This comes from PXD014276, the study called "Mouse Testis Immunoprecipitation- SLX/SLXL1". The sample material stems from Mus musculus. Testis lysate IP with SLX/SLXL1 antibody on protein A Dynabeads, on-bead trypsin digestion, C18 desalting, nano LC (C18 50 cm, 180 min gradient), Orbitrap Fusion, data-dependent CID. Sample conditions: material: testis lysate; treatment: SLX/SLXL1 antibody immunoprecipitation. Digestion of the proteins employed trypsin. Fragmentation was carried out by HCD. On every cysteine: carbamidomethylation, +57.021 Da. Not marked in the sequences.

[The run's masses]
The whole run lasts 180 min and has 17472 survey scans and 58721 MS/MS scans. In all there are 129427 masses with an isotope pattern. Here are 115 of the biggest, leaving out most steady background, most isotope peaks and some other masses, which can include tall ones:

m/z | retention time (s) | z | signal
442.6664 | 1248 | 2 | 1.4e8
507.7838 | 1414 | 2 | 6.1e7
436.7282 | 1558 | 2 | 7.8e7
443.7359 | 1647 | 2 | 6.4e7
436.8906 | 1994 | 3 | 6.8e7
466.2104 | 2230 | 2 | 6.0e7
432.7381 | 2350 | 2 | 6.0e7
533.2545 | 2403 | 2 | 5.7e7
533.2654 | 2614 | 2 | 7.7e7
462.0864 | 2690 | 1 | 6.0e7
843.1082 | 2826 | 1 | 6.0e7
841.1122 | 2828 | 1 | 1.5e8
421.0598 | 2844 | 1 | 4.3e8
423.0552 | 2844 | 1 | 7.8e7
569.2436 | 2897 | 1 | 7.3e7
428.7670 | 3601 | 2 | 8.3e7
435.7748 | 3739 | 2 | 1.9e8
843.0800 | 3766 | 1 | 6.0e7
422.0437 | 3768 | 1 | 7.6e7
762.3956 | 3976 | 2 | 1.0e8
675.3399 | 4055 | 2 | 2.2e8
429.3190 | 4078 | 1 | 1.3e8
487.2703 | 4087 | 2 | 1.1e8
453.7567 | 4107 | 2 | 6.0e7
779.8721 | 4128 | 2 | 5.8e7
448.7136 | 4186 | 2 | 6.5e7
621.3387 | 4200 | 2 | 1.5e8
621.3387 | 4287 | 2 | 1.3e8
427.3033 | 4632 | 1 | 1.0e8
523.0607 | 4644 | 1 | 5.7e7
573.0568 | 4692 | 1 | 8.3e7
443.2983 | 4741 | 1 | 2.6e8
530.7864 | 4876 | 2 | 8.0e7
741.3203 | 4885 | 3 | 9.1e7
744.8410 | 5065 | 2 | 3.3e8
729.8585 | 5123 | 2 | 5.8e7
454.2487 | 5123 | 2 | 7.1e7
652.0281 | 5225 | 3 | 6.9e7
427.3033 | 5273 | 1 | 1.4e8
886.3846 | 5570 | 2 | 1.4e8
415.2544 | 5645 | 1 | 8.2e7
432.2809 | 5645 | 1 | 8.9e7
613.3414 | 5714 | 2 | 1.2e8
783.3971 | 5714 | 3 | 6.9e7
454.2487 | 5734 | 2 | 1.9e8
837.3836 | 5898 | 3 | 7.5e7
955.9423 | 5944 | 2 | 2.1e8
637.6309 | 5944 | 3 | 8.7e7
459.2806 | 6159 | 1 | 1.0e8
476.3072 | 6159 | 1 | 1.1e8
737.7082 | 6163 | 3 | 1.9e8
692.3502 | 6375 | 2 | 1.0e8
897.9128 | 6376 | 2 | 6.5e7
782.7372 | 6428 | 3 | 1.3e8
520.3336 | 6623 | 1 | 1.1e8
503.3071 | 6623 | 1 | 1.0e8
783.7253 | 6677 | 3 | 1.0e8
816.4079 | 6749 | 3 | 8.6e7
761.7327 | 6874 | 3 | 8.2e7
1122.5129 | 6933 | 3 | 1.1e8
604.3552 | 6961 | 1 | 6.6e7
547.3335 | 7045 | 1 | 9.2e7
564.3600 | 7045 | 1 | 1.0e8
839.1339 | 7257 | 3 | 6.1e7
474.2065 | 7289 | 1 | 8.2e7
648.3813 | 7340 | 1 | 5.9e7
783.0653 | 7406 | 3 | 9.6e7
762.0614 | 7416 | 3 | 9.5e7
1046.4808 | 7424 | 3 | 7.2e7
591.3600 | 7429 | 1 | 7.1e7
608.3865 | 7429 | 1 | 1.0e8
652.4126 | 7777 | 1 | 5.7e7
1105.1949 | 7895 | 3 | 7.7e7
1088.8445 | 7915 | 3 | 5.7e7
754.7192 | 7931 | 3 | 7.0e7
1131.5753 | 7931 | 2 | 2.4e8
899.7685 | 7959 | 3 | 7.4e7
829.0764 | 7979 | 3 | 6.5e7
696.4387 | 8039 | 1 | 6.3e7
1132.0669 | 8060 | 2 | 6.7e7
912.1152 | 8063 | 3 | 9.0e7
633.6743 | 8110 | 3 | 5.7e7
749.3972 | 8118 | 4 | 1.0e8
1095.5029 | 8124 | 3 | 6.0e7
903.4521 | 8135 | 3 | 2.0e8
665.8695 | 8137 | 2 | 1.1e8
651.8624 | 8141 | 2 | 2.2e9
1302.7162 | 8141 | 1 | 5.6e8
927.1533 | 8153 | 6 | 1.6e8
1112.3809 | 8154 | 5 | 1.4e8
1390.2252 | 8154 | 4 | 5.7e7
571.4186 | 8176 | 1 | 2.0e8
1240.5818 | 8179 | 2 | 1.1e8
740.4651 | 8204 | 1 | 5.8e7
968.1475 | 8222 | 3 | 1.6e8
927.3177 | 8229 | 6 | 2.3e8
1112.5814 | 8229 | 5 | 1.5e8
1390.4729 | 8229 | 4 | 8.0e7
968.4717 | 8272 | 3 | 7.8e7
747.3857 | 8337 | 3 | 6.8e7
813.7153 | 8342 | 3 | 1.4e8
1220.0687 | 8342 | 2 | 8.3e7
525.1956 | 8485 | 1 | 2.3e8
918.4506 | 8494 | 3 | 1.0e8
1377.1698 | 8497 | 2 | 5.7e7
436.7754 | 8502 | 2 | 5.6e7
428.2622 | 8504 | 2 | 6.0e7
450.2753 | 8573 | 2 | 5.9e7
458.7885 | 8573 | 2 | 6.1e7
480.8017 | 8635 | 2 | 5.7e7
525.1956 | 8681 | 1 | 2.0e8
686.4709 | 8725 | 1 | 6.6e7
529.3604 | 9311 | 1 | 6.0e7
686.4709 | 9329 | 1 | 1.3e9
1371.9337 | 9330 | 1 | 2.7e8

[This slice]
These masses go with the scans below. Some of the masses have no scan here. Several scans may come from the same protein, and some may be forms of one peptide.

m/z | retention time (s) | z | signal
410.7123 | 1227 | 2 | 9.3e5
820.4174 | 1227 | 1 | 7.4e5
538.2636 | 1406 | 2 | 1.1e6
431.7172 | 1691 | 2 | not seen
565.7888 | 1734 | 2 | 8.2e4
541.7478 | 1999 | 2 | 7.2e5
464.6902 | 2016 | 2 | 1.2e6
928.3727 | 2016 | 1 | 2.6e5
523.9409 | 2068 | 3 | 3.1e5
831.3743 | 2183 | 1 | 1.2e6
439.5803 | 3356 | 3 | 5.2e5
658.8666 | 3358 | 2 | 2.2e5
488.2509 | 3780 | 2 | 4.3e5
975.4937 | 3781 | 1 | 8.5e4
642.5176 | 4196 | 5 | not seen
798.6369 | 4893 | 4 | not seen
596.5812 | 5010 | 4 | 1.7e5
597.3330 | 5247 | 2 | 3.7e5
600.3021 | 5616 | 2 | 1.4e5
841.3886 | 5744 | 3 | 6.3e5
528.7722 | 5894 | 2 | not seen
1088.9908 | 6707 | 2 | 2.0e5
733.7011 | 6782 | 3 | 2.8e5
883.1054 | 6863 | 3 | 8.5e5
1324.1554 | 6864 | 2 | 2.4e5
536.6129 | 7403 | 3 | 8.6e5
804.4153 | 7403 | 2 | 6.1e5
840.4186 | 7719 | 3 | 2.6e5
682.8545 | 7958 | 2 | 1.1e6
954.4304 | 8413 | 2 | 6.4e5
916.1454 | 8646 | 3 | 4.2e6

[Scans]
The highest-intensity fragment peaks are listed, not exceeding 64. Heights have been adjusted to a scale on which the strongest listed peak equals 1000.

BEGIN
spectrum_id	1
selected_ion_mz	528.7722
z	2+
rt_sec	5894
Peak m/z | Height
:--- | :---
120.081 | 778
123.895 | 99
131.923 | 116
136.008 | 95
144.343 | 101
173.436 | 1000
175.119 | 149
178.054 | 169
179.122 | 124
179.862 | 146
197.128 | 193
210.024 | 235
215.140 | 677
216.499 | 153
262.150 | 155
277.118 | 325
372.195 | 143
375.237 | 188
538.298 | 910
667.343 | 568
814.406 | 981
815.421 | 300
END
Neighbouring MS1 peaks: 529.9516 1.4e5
What each peak is: 120.081 is imm(F) | 175.119 is y1 | 215.140 is a2 | 262.150 is y2 | 277.118 is int(FE) | 372.195 is b3-H2O | 375.237 is y3 | 538.298 is y4 | 667.343 is y5 | 814.406 is y6
Putative peptide: ELFEYISR
Chance of being right: 99%

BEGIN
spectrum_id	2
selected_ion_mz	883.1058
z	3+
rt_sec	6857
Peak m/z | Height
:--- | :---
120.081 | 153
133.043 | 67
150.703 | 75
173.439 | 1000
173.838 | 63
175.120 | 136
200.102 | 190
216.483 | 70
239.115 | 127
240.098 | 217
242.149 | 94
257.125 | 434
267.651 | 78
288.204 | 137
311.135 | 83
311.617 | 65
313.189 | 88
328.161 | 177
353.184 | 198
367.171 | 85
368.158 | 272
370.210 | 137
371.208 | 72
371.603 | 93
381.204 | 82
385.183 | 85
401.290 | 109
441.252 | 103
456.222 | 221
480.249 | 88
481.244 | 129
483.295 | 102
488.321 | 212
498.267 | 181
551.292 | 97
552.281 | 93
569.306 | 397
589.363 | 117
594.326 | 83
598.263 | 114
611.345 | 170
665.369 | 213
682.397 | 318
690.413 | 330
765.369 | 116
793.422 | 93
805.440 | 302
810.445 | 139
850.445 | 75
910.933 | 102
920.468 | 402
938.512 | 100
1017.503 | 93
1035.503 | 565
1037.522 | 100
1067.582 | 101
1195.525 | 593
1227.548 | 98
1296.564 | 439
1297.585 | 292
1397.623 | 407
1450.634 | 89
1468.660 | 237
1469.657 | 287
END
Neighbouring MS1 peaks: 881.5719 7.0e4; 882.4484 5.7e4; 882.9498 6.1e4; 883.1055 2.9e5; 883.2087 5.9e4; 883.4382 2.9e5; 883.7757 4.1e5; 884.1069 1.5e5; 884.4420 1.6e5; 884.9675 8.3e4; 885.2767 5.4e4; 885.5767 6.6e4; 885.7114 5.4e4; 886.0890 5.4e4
What each peak is: 133.043 is imm(C(cam)) | 175.120 is y1 | 200.102 is b2 | 242.149 is int(QL) | 257.125 is int(QQ) | 288.204 is y2 | 311.135 is b3-NH3 | 313.189 is int(QLA) | 328.161 is b3 | 370.210 is int(QQL) | 385.183 is int(QQQ) | 401.290 is y3 | 456.222 is b4 | 483.295 is int(QQLL) | 488.321 is y4 | 498.267 is int(QQQL) | 551.292 is b5-H2O | 552.281 is b5-NH3 | 569.306 is b5 | 589.363 is y5 | 598.263 is y10++ | 665.369 is b6-NH3 | 682.397 is b6 | 690.413 is y6 | 793.422 is b7-NH3 | 805.440 is y7 | 810.445 is b7 | 910.933 is y16-NH3++ | 920.468 is y8 | 938.512 is b8 | 1017.503 is y9-H2O | 1035.503 is y9 | 1195.525 is y10 | 1296.564 is y11 | 1397.623 is y12 | 1450.634 is y13-H2O | 1468.660 is y13 | 1469.657 is y13 iso1
Putative peptide: AQQQLLQQQLATTCDDDTTSLLR
Chance of being right: 99%

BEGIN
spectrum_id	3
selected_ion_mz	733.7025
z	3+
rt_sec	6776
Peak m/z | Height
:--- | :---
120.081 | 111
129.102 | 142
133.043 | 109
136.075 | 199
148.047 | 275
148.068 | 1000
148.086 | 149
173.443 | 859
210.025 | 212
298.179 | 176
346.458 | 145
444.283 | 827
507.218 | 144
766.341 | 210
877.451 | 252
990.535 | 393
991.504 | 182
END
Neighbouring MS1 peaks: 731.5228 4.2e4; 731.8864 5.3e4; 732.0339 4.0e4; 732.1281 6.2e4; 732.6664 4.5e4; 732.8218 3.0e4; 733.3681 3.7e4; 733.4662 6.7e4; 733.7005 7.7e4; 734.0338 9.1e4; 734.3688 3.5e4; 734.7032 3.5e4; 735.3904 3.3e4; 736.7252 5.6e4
What each peak is: 129.102 is y1-H2O | 133.043 is imm(C(cam)) | 136.075 is imm(Y) | 298.179 is int(PLS) | 444.283 is y4 | 507.218 is int(YSQQ) | 766.341 is b7 | 877.451 is y8 | 990.535 is y9
Putative peptide: MSPSSLYSQQVLCSSVPLSK picked at isotope +1
Chance of being right: 60%

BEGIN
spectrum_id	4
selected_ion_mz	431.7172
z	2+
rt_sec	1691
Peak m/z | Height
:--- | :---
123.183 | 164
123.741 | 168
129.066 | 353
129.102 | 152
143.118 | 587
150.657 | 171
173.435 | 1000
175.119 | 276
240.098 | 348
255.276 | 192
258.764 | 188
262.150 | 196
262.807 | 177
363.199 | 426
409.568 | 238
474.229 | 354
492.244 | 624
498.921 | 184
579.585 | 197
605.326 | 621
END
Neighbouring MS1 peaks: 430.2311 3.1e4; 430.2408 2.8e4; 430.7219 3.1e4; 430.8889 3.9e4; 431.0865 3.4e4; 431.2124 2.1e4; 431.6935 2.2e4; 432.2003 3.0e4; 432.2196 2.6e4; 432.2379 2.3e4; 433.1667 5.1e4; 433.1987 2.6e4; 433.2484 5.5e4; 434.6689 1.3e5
What each peak is: 175.119 is y1 | 240.098 is b2-H2O | 262.150 is y2 | 363.199 is y3 | 474.229 is y4-H2O | 492.244 is y4 | 605.326 is y5
Putative peptide: EQLETSR
Chance of being right: 99%

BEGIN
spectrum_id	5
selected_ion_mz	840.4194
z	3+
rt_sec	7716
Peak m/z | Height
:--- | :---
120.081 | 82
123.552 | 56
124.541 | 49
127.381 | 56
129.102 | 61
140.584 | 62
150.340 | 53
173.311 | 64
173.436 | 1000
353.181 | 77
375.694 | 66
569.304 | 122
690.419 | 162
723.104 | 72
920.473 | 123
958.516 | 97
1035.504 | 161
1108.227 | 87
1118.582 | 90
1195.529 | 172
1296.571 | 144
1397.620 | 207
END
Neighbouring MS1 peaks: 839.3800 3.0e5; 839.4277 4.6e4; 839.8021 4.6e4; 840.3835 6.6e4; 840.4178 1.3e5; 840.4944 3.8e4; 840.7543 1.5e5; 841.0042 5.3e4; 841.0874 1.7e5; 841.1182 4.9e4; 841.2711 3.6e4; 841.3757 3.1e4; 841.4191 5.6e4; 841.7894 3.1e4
What each peak is: 569.304 is b5 | 690.419 is y6 | 920.473 is y8 | 1035.504 is y9 | 1195.529 is y10 | 1296.571 is y11 | 1397.620 is y12
Putative peptide: AQQQLLQQLATTCDDDTTSLLR
Chance of being right: 90%

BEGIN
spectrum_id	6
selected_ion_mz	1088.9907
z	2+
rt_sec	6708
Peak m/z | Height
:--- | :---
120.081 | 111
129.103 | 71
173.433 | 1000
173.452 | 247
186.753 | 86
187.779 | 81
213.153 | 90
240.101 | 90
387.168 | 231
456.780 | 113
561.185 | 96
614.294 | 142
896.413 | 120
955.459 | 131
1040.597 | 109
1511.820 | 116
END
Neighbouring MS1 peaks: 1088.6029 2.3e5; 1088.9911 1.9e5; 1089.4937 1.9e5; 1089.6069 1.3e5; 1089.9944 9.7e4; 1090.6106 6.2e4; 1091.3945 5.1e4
What each peak is: 120.081 is imm(F) | 129.103 is y1-H2O | 240.101 is b2 | 387.168 is b3 | 614.294 is b5 | 955.459 is y8
Putative peptide: (pyro)-QQFLNMTNFDHQNSENVK
Chance of being right: 60%

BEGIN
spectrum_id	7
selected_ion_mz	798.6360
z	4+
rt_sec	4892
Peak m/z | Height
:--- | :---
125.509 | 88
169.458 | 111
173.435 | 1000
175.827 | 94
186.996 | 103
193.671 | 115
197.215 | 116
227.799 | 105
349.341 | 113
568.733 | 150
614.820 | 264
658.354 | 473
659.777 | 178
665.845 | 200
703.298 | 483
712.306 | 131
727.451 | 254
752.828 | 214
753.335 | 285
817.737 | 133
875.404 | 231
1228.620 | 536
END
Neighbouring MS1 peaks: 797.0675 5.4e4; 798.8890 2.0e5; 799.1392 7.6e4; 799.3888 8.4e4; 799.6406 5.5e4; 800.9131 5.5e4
What each peak is: 568.733 is b10++ | 614.820 is y11++ | 658.354 is y6 | 659.777 is b12-H2O++ | 703.298 is b13-H2O++ | 712.306 is b13++ | 752.828 is b14-H2O++ | 753.335 is b14-NH3++ | 875.404 is b16++ | 1228.620 is y11
Putative peptide: (pyro)-QTHSCVSEHSSISVLNITPEESKPSEVAR
Chance of being right: 60%

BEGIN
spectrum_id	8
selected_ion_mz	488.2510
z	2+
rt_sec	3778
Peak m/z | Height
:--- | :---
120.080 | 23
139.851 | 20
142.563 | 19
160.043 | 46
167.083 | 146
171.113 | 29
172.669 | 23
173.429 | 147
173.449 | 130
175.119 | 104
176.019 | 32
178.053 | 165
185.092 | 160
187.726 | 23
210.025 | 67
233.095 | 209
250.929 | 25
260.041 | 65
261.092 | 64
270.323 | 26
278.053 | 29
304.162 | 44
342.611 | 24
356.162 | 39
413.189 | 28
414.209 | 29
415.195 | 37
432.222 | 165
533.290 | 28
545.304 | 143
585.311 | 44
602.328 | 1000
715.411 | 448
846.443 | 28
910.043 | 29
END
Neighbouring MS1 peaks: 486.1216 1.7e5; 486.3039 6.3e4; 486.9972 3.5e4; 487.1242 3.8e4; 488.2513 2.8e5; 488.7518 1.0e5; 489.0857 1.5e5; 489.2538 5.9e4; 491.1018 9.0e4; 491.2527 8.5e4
What each peak is: 171.113 is int(IG) | 175.119 is y1 | 233.095 is a2 | 261.092 is b2 | 304.162 is y2 | 356.162 is b3-H2O | 413.189 is b4-H2O | 414.209 is y3-H2O | 415.195 is y3-NH3 | 432.222 is y3 | 545.304 is y4 | 602.328 is y5 | 715.411 is y6 | 846.443 is y7
Putative peptide: EMIGLQER
Chance of being right: 99%

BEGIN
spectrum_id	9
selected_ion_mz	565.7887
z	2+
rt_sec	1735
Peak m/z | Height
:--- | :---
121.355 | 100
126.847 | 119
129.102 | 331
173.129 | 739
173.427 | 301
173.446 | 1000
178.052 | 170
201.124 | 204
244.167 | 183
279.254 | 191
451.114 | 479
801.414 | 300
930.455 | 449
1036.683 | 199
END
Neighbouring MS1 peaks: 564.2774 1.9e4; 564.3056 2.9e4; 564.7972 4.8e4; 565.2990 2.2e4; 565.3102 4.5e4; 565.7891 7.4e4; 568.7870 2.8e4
What each peak is: 129.102 is y1-H2O | 173.129 is a2 | 201.124 is b2 | 244.167 is y2 | 801.414 is y7 | 930.455 is y8
Putative peptide: SLEDAEKNPK
Chance of being right: 90%

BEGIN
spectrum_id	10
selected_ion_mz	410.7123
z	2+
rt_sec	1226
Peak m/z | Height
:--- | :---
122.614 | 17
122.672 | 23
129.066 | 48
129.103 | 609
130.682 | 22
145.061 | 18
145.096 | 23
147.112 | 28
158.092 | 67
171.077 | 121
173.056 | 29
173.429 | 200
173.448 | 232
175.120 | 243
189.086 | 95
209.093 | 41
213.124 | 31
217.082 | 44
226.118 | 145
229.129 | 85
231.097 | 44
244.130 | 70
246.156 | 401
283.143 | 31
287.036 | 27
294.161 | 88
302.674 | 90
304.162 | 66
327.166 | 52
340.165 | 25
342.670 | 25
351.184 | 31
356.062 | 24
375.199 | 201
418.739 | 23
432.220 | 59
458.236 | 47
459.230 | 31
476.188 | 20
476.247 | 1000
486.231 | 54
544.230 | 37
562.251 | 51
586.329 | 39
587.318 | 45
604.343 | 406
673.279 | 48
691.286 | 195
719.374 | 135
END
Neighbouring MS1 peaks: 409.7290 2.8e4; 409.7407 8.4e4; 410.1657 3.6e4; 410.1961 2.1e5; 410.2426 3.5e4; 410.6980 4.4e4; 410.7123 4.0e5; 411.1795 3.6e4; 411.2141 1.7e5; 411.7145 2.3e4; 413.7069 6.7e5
What each peak is: 158.092 is y1-NH3 | 175.120 is y1 | 189.086 is a2 | 217.082 is b2 | 229.129 is y2-NH3 | 231.097 is int(TE) | 244.130 is int(DK) | 246.156 is y2 | 294.161 is y5-NH3++ | 302.674 is y5++ | 327.166 is b3-H2O | 351.184 is y6-H2O++ | 375.199 is y3 | 458.236 is y4-H2O | 476.247 is y4 | 586.329 is y5-H2O | 587.318 is y5-NH3 | 604.343 is y5 | 719.374 is y6
Putative peptide: TDKTEAR
Chance of being right: 99%

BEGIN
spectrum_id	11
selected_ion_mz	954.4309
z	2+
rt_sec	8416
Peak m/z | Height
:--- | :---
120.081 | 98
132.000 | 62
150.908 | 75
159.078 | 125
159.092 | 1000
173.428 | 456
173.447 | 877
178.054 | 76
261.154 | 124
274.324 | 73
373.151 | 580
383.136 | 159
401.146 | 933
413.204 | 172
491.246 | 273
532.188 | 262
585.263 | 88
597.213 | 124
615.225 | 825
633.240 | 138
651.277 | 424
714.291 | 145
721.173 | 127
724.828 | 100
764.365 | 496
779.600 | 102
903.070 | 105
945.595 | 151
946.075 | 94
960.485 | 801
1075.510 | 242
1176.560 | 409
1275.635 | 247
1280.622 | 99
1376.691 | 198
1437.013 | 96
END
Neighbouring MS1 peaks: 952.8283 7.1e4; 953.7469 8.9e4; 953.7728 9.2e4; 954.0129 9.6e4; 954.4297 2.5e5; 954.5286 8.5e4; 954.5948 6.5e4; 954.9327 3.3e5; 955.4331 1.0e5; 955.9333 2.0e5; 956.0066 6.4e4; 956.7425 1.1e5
What each peak is: 159.092 is imm(W) | 261.154 is y2 | 373.151 is a3 | 383.136 is b3-H2O | 401.146 is b3 | 413.204 is int(VTDP) | 491.246 is y4 | 532.188 is b4 | 615.225 is b5-H2O | 633.240 is b5 | 651.277 is y5 | 714.291 is b6-H2O | 764.365 is y6 | 960.485 is y8 | 1075.510 is y9 | 1176.560 is y10 | 1275.635 is y11 | 1376.691 is y12
Putative peptide: (ac)-GDWMTVTDPVLCTENK
Chance of being right: 99%

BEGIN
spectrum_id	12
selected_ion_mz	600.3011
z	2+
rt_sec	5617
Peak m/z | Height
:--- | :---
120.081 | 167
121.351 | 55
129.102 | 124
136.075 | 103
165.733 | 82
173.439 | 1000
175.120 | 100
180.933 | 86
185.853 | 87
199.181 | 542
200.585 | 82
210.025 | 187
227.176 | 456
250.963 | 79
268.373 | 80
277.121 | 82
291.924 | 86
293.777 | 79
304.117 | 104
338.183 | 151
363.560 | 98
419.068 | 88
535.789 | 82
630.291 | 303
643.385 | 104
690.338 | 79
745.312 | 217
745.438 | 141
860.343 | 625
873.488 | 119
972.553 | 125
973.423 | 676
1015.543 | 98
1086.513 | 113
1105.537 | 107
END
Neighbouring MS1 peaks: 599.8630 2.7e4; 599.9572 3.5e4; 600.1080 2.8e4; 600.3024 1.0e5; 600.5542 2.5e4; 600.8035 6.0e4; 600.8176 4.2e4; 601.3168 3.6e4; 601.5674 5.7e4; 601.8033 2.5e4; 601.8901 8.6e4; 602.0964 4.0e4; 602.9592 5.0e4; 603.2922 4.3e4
What each peak is: 136.075 is imm(Y) | 175.120 is y1 | 199.181 is a2 | 227.176 is b2 | 338.183 is y2 | 630.291 is y4 | 745.312 is y5 | 860.343 is y6 | 973.423 is y7 | 1086.513 is y8
Putative peptide: ILLN(deam)DYEYR
Chance of being right: 99%

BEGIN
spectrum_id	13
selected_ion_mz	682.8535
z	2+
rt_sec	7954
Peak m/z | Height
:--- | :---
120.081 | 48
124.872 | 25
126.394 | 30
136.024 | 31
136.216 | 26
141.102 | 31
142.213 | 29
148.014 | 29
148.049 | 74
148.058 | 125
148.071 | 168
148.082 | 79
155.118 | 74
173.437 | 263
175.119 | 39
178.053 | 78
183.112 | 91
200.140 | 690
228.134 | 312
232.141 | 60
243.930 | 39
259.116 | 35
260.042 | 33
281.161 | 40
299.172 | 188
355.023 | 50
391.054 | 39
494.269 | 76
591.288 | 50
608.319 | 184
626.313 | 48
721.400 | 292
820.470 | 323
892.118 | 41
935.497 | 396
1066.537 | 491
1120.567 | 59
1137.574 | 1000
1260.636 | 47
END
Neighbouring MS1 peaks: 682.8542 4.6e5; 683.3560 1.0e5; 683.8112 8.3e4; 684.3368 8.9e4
What each peak is: 175.119 is y1 | 200.140 is a2 | 228.134 is b2 | 232.141 is y2 | 281.161 is b3-H2O | 299.172 is b3 | 494.269 is y4 | 591.288 is y5-NH3 | 608.319 is y5 | 721.400 is y6 | 820.470 is y7 | 935.497 is y8 | 1066.537 is y9 | 1137.574 is y10
Putative peptide: NIAMDVLNYVGR
Chance of being right: 99%

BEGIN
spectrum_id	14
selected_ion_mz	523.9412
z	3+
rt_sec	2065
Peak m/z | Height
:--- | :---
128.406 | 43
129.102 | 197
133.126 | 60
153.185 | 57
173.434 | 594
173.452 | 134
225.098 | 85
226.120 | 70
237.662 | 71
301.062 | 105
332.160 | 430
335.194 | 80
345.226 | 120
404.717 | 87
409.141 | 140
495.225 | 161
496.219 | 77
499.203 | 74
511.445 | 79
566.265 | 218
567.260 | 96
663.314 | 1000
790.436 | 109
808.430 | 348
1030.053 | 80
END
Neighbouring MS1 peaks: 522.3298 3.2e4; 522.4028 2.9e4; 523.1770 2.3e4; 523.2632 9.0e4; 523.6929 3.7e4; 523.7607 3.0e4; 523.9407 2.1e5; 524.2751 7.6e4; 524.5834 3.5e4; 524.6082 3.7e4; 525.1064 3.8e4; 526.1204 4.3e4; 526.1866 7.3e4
What each peak is: 129.102 is y1-H2O | 225.098 is int(HS) | 332.160 is y6++ | 335.194 is y3 | 404.717 is b8++ | 495.225 is y4 | 566.265 is y5 | 663.314 is y6 | 808.430 is b8
Putative peptide: KLHSVAN(deam)GVPACTSK
Chance of being right: 90%

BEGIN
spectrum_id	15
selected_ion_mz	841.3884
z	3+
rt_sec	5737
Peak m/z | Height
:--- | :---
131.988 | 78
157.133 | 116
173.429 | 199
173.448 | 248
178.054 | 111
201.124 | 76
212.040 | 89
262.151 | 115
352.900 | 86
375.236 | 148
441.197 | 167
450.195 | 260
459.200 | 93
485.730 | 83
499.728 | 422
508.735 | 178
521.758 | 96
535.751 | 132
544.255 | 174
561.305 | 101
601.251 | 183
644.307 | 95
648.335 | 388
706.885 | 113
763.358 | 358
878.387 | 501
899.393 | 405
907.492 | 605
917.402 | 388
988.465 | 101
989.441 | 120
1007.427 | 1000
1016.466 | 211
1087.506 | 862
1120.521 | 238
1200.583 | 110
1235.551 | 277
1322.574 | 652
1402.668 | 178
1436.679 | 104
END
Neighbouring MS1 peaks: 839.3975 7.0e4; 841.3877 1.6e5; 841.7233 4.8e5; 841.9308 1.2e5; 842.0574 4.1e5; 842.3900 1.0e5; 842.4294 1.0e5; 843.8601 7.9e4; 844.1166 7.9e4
What each peak is: 201.124 is int(TV) | 262.151 is y2 | 375.236 is y3 | 450.195 is b9-H2O++ | 459.200 is b9++ | 499.728 is b10-H2O++ | 508.735 is b10++ | 535.751 is b11-NH3++ | 544.255 is b11++ | 561.305 is y5 | 601.251 is b5 | 644.307 is b13++ | 648.335 is y6 | 763.358 is y7 | 878.387 is y8 | 899.393 is b9-H2O | 917.402 is b9 | 988.465 is a10 | 1007.427 is y9 | 1016.466 is b10 | 1087.506 is b11 | 1120.521 is y10 | 1200.583 is b12 | 1235.551 is y11 | 1322.574 is y12 | 1402.668 is b14
Putative peptide: ERAEDGTGTVAISDIEDDSGELSR
Chance of being right: 99%

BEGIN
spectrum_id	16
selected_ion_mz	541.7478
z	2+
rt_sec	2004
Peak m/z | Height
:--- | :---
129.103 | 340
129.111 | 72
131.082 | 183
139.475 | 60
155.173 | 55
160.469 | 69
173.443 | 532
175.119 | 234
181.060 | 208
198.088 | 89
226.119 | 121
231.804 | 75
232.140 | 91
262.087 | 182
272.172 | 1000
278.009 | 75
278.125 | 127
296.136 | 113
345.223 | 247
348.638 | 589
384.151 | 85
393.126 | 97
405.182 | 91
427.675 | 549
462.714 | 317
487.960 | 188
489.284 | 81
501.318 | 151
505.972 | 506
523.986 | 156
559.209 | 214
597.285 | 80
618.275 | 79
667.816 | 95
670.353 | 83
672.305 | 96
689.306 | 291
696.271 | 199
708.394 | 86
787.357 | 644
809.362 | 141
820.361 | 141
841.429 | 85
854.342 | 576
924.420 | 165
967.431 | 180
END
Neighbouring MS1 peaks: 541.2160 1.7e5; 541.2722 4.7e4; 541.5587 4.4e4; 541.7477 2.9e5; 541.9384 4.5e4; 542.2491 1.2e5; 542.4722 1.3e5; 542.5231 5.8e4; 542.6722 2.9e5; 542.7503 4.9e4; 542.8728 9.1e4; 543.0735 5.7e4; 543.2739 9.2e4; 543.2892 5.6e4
What each peak is: 131.082 is a2 | 278.125 is b3-H2O | 296.136 is b3 | 427.675 is b8++ | 462.714 is y8++ | 787.357 is y7 | 854.342 is b8 | 924.420 is y8 | 967.431 is b9
Putative peptide: SAHGDRDDLP
Chance of being right: 90%

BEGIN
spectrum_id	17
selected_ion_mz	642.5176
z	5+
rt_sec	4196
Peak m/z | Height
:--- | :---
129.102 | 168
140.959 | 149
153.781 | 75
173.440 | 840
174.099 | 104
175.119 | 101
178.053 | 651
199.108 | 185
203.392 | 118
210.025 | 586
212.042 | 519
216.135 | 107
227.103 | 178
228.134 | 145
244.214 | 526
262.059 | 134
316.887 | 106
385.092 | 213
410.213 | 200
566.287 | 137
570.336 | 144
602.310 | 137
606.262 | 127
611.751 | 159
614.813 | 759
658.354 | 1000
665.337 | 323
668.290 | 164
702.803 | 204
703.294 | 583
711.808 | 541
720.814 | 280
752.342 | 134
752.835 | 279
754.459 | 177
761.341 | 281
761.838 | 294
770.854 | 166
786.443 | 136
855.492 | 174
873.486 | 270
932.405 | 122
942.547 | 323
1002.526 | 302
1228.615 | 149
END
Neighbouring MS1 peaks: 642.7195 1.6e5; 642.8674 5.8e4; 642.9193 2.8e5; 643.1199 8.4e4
What each peak is: 175.119 is y1 | 199.108 is int(TP) | 216.135 is int(SK) | 227.103 is int(PE) | 228.134 is int(LN) | 410.213 is y11+++ | 566.287 is y10++ | 611.751 is b11-H2O++ | 614.813 is y11++ | 658.354 is y6 | 665.337 is y12++ | 668.290 is b12-H2O++ | 711.808 is b13-H2O++ | 720.814 is b13++ | 761.341 is b14-H2O++ | 761.838 is b14-NH3++ | 786.443 is y7 | 873.486 is y8 | 1002.526 is y9 | 1228.615 is y11
Putative peptide: QTHSCVSEHSSISVLNITPEESKPSEVAR
Chance of being right: 90%

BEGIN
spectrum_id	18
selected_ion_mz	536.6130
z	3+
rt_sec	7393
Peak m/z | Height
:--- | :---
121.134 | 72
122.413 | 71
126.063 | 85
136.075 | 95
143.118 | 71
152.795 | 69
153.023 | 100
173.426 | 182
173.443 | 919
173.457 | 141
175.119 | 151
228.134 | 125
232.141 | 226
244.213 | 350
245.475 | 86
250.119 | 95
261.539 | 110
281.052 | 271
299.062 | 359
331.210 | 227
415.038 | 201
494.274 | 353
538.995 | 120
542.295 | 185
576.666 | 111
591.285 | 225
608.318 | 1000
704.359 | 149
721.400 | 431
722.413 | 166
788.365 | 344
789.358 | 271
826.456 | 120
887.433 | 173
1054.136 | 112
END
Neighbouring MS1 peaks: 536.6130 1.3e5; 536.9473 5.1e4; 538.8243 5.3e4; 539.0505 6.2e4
Compared with scan 13, this peptide measures about 243.12 Da heavier. The peaks in common include that scan's y1, y2, y4, y5 and y6. Moved by the same mass: scan 13's b3 to 542.295 (b5 here).
What each peak is: 136.075 is imm(Y) | 175.119 is y1 | 228.134 is int(NI) | 232.141 is y2 | 331.210 is y3 | 494.274 is y4 | 542.295 is b5 | 591.285 is y5-NH3 | 608.318 is y5 | 721.400 is y6 | 788.365 is b7 | 887.433 is b8
Putative peptide: DKNIAMDVLNYVGR
Chance of being right: 99%

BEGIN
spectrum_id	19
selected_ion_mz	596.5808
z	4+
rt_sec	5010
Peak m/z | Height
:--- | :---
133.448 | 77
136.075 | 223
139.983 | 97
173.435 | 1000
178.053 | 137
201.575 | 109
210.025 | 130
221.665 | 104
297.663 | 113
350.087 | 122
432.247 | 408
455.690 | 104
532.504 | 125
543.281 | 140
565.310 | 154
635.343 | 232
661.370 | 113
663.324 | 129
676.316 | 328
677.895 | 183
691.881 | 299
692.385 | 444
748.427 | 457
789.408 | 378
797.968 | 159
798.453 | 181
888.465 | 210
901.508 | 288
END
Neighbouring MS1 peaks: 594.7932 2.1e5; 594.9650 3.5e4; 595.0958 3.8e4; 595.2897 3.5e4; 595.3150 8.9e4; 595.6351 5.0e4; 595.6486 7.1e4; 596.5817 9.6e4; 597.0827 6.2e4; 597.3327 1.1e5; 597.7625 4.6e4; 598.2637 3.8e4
What each peak is: 432.247 is y4 | 543.281 is y5-H2O | 565.310 is b5 | 635.343 is b12++ | 676.316 is y6 | 691.881 is b13++ | 692.385 is b13++ iso1 | 748.427 is b14++ | 789.408 is y7 | 797.968 is b15++ | 888.465 is y8 | 901.508 is y17-NH3++
Putative peptide: VPRPDGKPDHLGLLVLDEPSTK
Chance of being right: 90%

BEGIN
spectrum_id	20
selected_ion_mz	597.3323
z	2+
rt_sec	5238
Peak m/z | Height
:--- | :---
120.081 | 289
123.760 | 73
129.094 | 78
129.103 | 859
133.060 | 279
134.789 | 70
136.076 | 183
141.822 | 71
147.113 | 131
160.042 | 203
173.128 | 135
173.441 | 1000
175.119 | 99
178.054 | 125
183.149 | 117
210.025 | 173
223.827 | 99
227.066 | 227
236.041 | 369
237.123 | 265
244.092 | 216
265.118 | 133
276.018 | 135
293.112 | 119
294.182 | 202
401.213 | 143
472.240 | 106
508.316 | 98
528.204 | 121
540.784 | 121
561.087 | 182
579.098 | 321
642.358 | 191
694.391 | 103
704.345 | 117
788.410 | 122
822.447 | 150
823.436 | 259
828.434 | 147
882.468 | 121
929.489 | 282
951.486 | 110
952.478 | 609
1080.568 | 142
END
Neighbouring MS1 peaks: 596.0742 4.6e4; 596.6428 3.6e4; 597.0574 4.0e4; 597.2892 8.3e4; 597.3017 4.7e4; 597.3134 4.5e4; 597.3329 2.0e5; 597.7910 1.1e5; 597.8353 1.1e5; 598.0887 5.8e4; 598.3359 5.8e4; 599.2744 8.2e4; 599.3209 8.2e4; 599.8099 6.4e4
What each peak is: 120.081 is imm(F) | 129.103 is y1-H2O | 147.113 is y1 | 294.182 is y2 | 508.316 is y4 | 540.784 is y8++ | 694.391 is y5 | 823.436 is y6 | 882.468 is b7-H2O | 952.478 is y7 | 1080.568 is y8
Putative peptide: LKEEWTLFK
Chance of being right: 99%

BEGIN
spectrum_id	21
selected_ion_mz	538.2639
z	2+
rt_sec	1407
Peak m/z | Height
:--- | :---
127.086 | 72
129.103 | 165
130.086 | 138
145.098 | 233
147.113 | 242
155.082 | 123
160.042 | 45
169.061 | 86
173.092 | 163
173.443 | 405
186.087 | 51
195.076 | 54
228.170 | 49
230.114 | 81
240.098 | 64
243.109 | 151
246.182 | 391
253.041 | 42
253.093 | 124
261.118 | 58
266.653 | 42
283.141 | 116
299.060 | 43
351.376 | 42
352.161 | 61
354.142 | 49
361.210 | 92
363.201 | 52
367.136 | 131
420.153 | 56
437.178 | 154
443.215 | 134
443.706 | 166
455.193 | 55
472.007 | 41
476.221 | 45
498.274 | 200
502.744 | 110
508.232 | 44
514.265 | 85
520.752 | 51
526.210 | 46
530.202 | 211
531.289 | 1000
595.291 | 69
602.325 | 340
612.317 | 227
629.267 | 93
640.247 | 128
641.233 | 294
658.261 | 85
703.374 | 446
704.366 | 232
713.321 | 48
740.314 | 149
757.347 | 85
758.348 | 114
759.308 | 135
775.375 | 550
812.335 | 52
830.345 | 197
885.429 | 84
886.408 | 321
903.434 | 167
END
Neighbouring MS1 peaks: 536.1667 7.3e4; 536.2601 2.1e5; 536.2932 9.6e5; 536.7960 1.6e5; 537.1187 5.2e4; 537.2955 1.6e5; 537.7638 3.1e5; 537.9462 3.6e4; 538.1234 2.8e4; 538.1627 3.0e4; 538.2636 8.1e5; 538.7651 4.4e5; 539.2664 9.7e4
What each peak is: 129.103 is y1-H2O | 130.086 is y1-NH3 | 145.098 is a2 | 147.113 is y1 | 155.082 is b2-H2O | 173.092 is b2 | 228.170 is y2-H2O | 230.114 is int(TQ) | 246.182 is y2 | 253.093 is int(HD) | 283.141 is b3-H2O | 352.161 is int(HDV) | 361.210 is y3 | 367.136 is int(NHD) | 443.215 is y7-H2O++ | 443.706 is y7-NH3++ | 498.274 is y4 | 502.744 is y8++ | 530.202 is int(YNHD) | 595.291 is y5-NH3 | 612.317 is y5 | 758.348 is y6-NH3 | 775.375 is y6 | 812.335 is b7-H2O | 830.345 is b7 | 885.429 is y7-H2O | 886.408 is y7-NH3 | 903.434 is y7
Putative peptide: ATQYNHDVK
Chance of being right: 99%
Further peaks fit a co-eluting peptide: EGGQTAPASTR (2+, m/z 537.76): 363.201 is y3 | 531.289 is y5 | 602.325 is y6 | 703.374 is y7

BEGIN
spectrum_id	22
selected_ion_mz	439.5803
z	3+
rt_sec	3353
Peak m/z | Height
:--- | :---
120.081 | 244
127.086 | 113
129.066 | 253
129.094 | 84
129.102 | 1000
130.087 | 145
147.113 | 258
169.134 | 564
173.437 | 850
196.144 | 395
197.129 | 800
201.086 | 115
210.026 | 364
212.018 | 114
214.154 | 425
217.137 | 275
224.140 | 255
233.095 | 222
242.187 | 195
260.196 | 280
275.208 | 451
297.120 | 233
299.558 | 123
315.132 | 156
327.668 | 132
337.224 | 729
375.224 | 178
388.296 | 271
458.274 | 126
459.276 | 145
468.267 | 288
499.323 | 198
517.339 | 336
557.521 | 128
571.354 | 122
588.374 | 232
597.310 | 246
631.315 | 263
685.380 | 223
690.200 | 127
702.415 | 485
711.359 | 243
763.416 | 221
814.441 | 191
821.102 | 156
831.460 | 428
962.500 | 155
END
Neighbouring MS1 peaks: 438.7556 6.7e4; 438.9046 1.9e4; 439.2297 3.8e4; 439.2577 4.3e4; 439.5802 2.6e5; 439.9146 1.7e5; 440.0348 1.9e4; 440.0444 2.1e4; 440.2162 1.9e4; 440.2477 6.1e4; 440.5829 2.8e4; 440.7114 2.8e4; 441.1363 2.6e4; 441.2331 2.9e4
What each peak is: 129.102 is y1-H2O | 130.087 is y1-NH3 | 147.113 is y1 | 201.086 is int(AE) | 214.154 is a2 | 224.140 is b2-H2O | 242.187 is int(LK) | 275.208 is y2 | 297.120 is int(ENA-H2O) | 315.132 is int(ENA) | 337.224 is b3-H2O | 388.296 is y3 | 468.267 is b4-H2O | 499.323 is y4-H2O | 517.339 is y4 | 571.354 is y5-NH3 | 588.374 is y5 | 597.310 is b5-H2O | 702.415 is y6 | 711.359 is b6-H2O | 814.441 is y7-NH3 | 831.460 is y7 | 962.500 is y8
Putative peptide: QILMENAELKK
Chance of being right: 99%

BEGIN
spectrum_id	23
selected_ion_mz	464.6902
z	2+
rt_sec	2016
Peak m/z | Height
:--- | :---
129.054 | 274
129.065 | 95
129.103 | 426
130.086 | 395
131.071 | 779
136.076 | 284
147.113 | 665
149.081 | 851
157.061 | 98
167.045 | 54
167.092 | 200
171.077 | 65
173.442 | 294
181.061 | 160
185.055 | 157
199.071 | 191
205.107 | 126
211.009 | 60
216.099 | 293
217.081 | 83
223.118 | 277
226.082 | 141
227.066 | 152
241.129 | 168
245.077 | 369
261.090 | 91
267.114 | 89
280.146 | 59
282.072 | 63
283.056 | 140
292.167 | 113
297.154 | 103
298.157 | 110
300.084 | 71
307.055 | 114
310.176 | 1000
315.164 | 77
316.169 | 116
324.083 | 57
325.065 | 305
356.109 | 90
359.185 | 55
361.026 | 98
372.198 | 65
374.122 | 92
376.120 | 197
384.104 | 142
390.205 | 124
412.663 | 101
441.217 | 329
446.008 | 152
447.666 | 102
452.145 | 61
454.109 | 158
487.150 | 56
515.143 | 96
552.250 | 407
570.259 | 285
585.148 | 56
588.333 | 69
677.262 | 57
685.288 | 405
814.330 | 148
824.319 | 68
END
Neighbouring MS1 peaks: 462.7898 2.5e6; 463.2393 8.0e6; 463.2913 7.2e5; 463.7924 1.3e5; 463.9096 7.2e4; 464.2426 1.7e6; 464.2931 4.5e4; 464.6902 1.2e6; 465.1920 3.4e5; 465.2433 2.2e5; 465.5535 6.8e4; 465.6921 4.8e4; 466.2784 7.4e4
What each peak is: 129.103 is y1-H2O | 130.086 is y1-NH3 | 136.076 is imm(Y) | 147.113 is y1 | 216.099 is a2 | 226.082 is b2-H2O | 227.066 is b2-NH3 | 292.167 is y2-H2O | 310.176 is y2 | 356.109 is int(EDE-H2O) | 374.122 is int(EDE) | 376.120 is int(DEM) | 441.217 is y3 | 552.250 is y4-H2O | 570.259 is y4 | 685.288 is y5 | 814.330 is y6
Putative peptide: NEDEMYK
Chance of being right: 99%

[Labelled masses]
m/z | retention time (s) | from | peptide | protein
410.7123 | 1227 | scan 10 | TDKTEAR | Ssx2ip
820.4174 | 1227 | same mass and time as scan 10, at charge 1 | TDKTEAR | Ssx2ip
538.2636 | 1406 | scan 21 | ATQYNHDVK | Ssx2ip
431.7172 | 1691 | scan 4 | EQLETSR | Ssx2ip
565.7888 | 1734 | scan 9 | SLEDAEKNPK | Ift46
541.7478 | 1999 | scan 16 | SAHGDRDDLP | Ssx2ip
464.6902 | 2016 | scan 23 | NEDEMYK | Ssx2ip
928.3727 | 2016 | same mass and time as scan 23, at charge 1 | NEDEMYK | Ssx2ip
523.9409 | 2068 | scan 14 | KLHSVAN(deam)GVPACTSK | Ssx2ip
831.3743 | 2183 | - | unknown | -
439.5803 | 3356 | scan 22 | QILMENAELKK | Ssx2ip
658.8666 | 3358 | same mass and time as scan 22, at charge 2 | QILMENAELKK | Ssx2ip
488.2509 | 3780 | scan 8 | EMIGLQER | Ssx2ip
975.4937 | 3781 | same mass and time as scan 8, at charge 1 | EMIGLQER | Ssx2ip
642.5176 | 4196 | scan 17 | QTHSCVSEHSSISVLNITPEESKPSEVAR | Ssx2ip
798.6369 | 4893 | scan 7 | (pyro)-QTHSCVSEHSSISVLNITPEESKPSEVAR (uncertain) | Ssx2ip, if the peptide is right
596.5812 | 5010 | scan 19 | VPRPDGKPDHLGLLVLDEPSTK | Ift46
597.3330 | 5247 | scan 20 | LKEEWTLFK | Ssx2ip
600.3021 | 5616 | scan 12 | ILLN(deam)DYEYR | Ssx2ip
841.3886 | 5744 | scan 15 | ERAEDGTGTVAISDIEDDSGELSR | Ssx2ip
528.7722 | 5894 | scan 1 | ELFEYISR | Ift46
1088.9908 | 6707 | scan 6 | (pyro)-QQFLNMTNFDHQNSENVK (uncertain) | Ssx2ip, if the peptide is right
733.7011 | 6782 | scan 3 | MSPSSLYSQQVLCSSVPLSK picked at isotope +1 (uncertain) | Ssx2ip, if the peptide is right
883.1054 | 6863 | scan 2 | AQQQLLQQQLATTCDDDTTSLLR | Ssx2ip
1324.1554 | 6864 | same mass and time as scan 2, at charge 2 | AQQQLLQQQLATTCDDDTTSLLR | Ssx2ip
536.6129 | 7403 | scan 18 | DKNIAMDVLNYVGR | Ssx2ip
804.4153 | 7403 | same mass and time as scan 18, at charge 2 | DKNIAMDVLNYVGR | Ssx2ip
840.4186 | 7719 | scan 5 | AQQQLLQQLATTCDDDTTSLLR | a variant or close relative of Ssx2ip
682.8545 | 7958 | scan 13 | NIAMDVLNYVGR | Ssx2ip
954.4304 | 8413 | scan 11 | (ac)-GDWMTVTDPVLCTENK | Ssx2ip
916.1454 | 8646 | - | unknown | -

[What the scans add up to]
- Scans 1, 9 and 19: 3 peptides of Intraflagellar transport protein 46 homolog (Ift46, Q9DB07). These scans cover residues 77-84, 116-137 and 165-174 of its 301 residues.
- Scans 2, 4, 5, 8, 10, 11, 12, 13, 14, 15, 16, 17, 18, 20, 21, 22 and 23: 17 peptides of Afadin- and alpha-actinin-binding protein (Ssx2ip, Q8VC66) or of its close relatives. Scans 3, 6 and 7 may belong here too.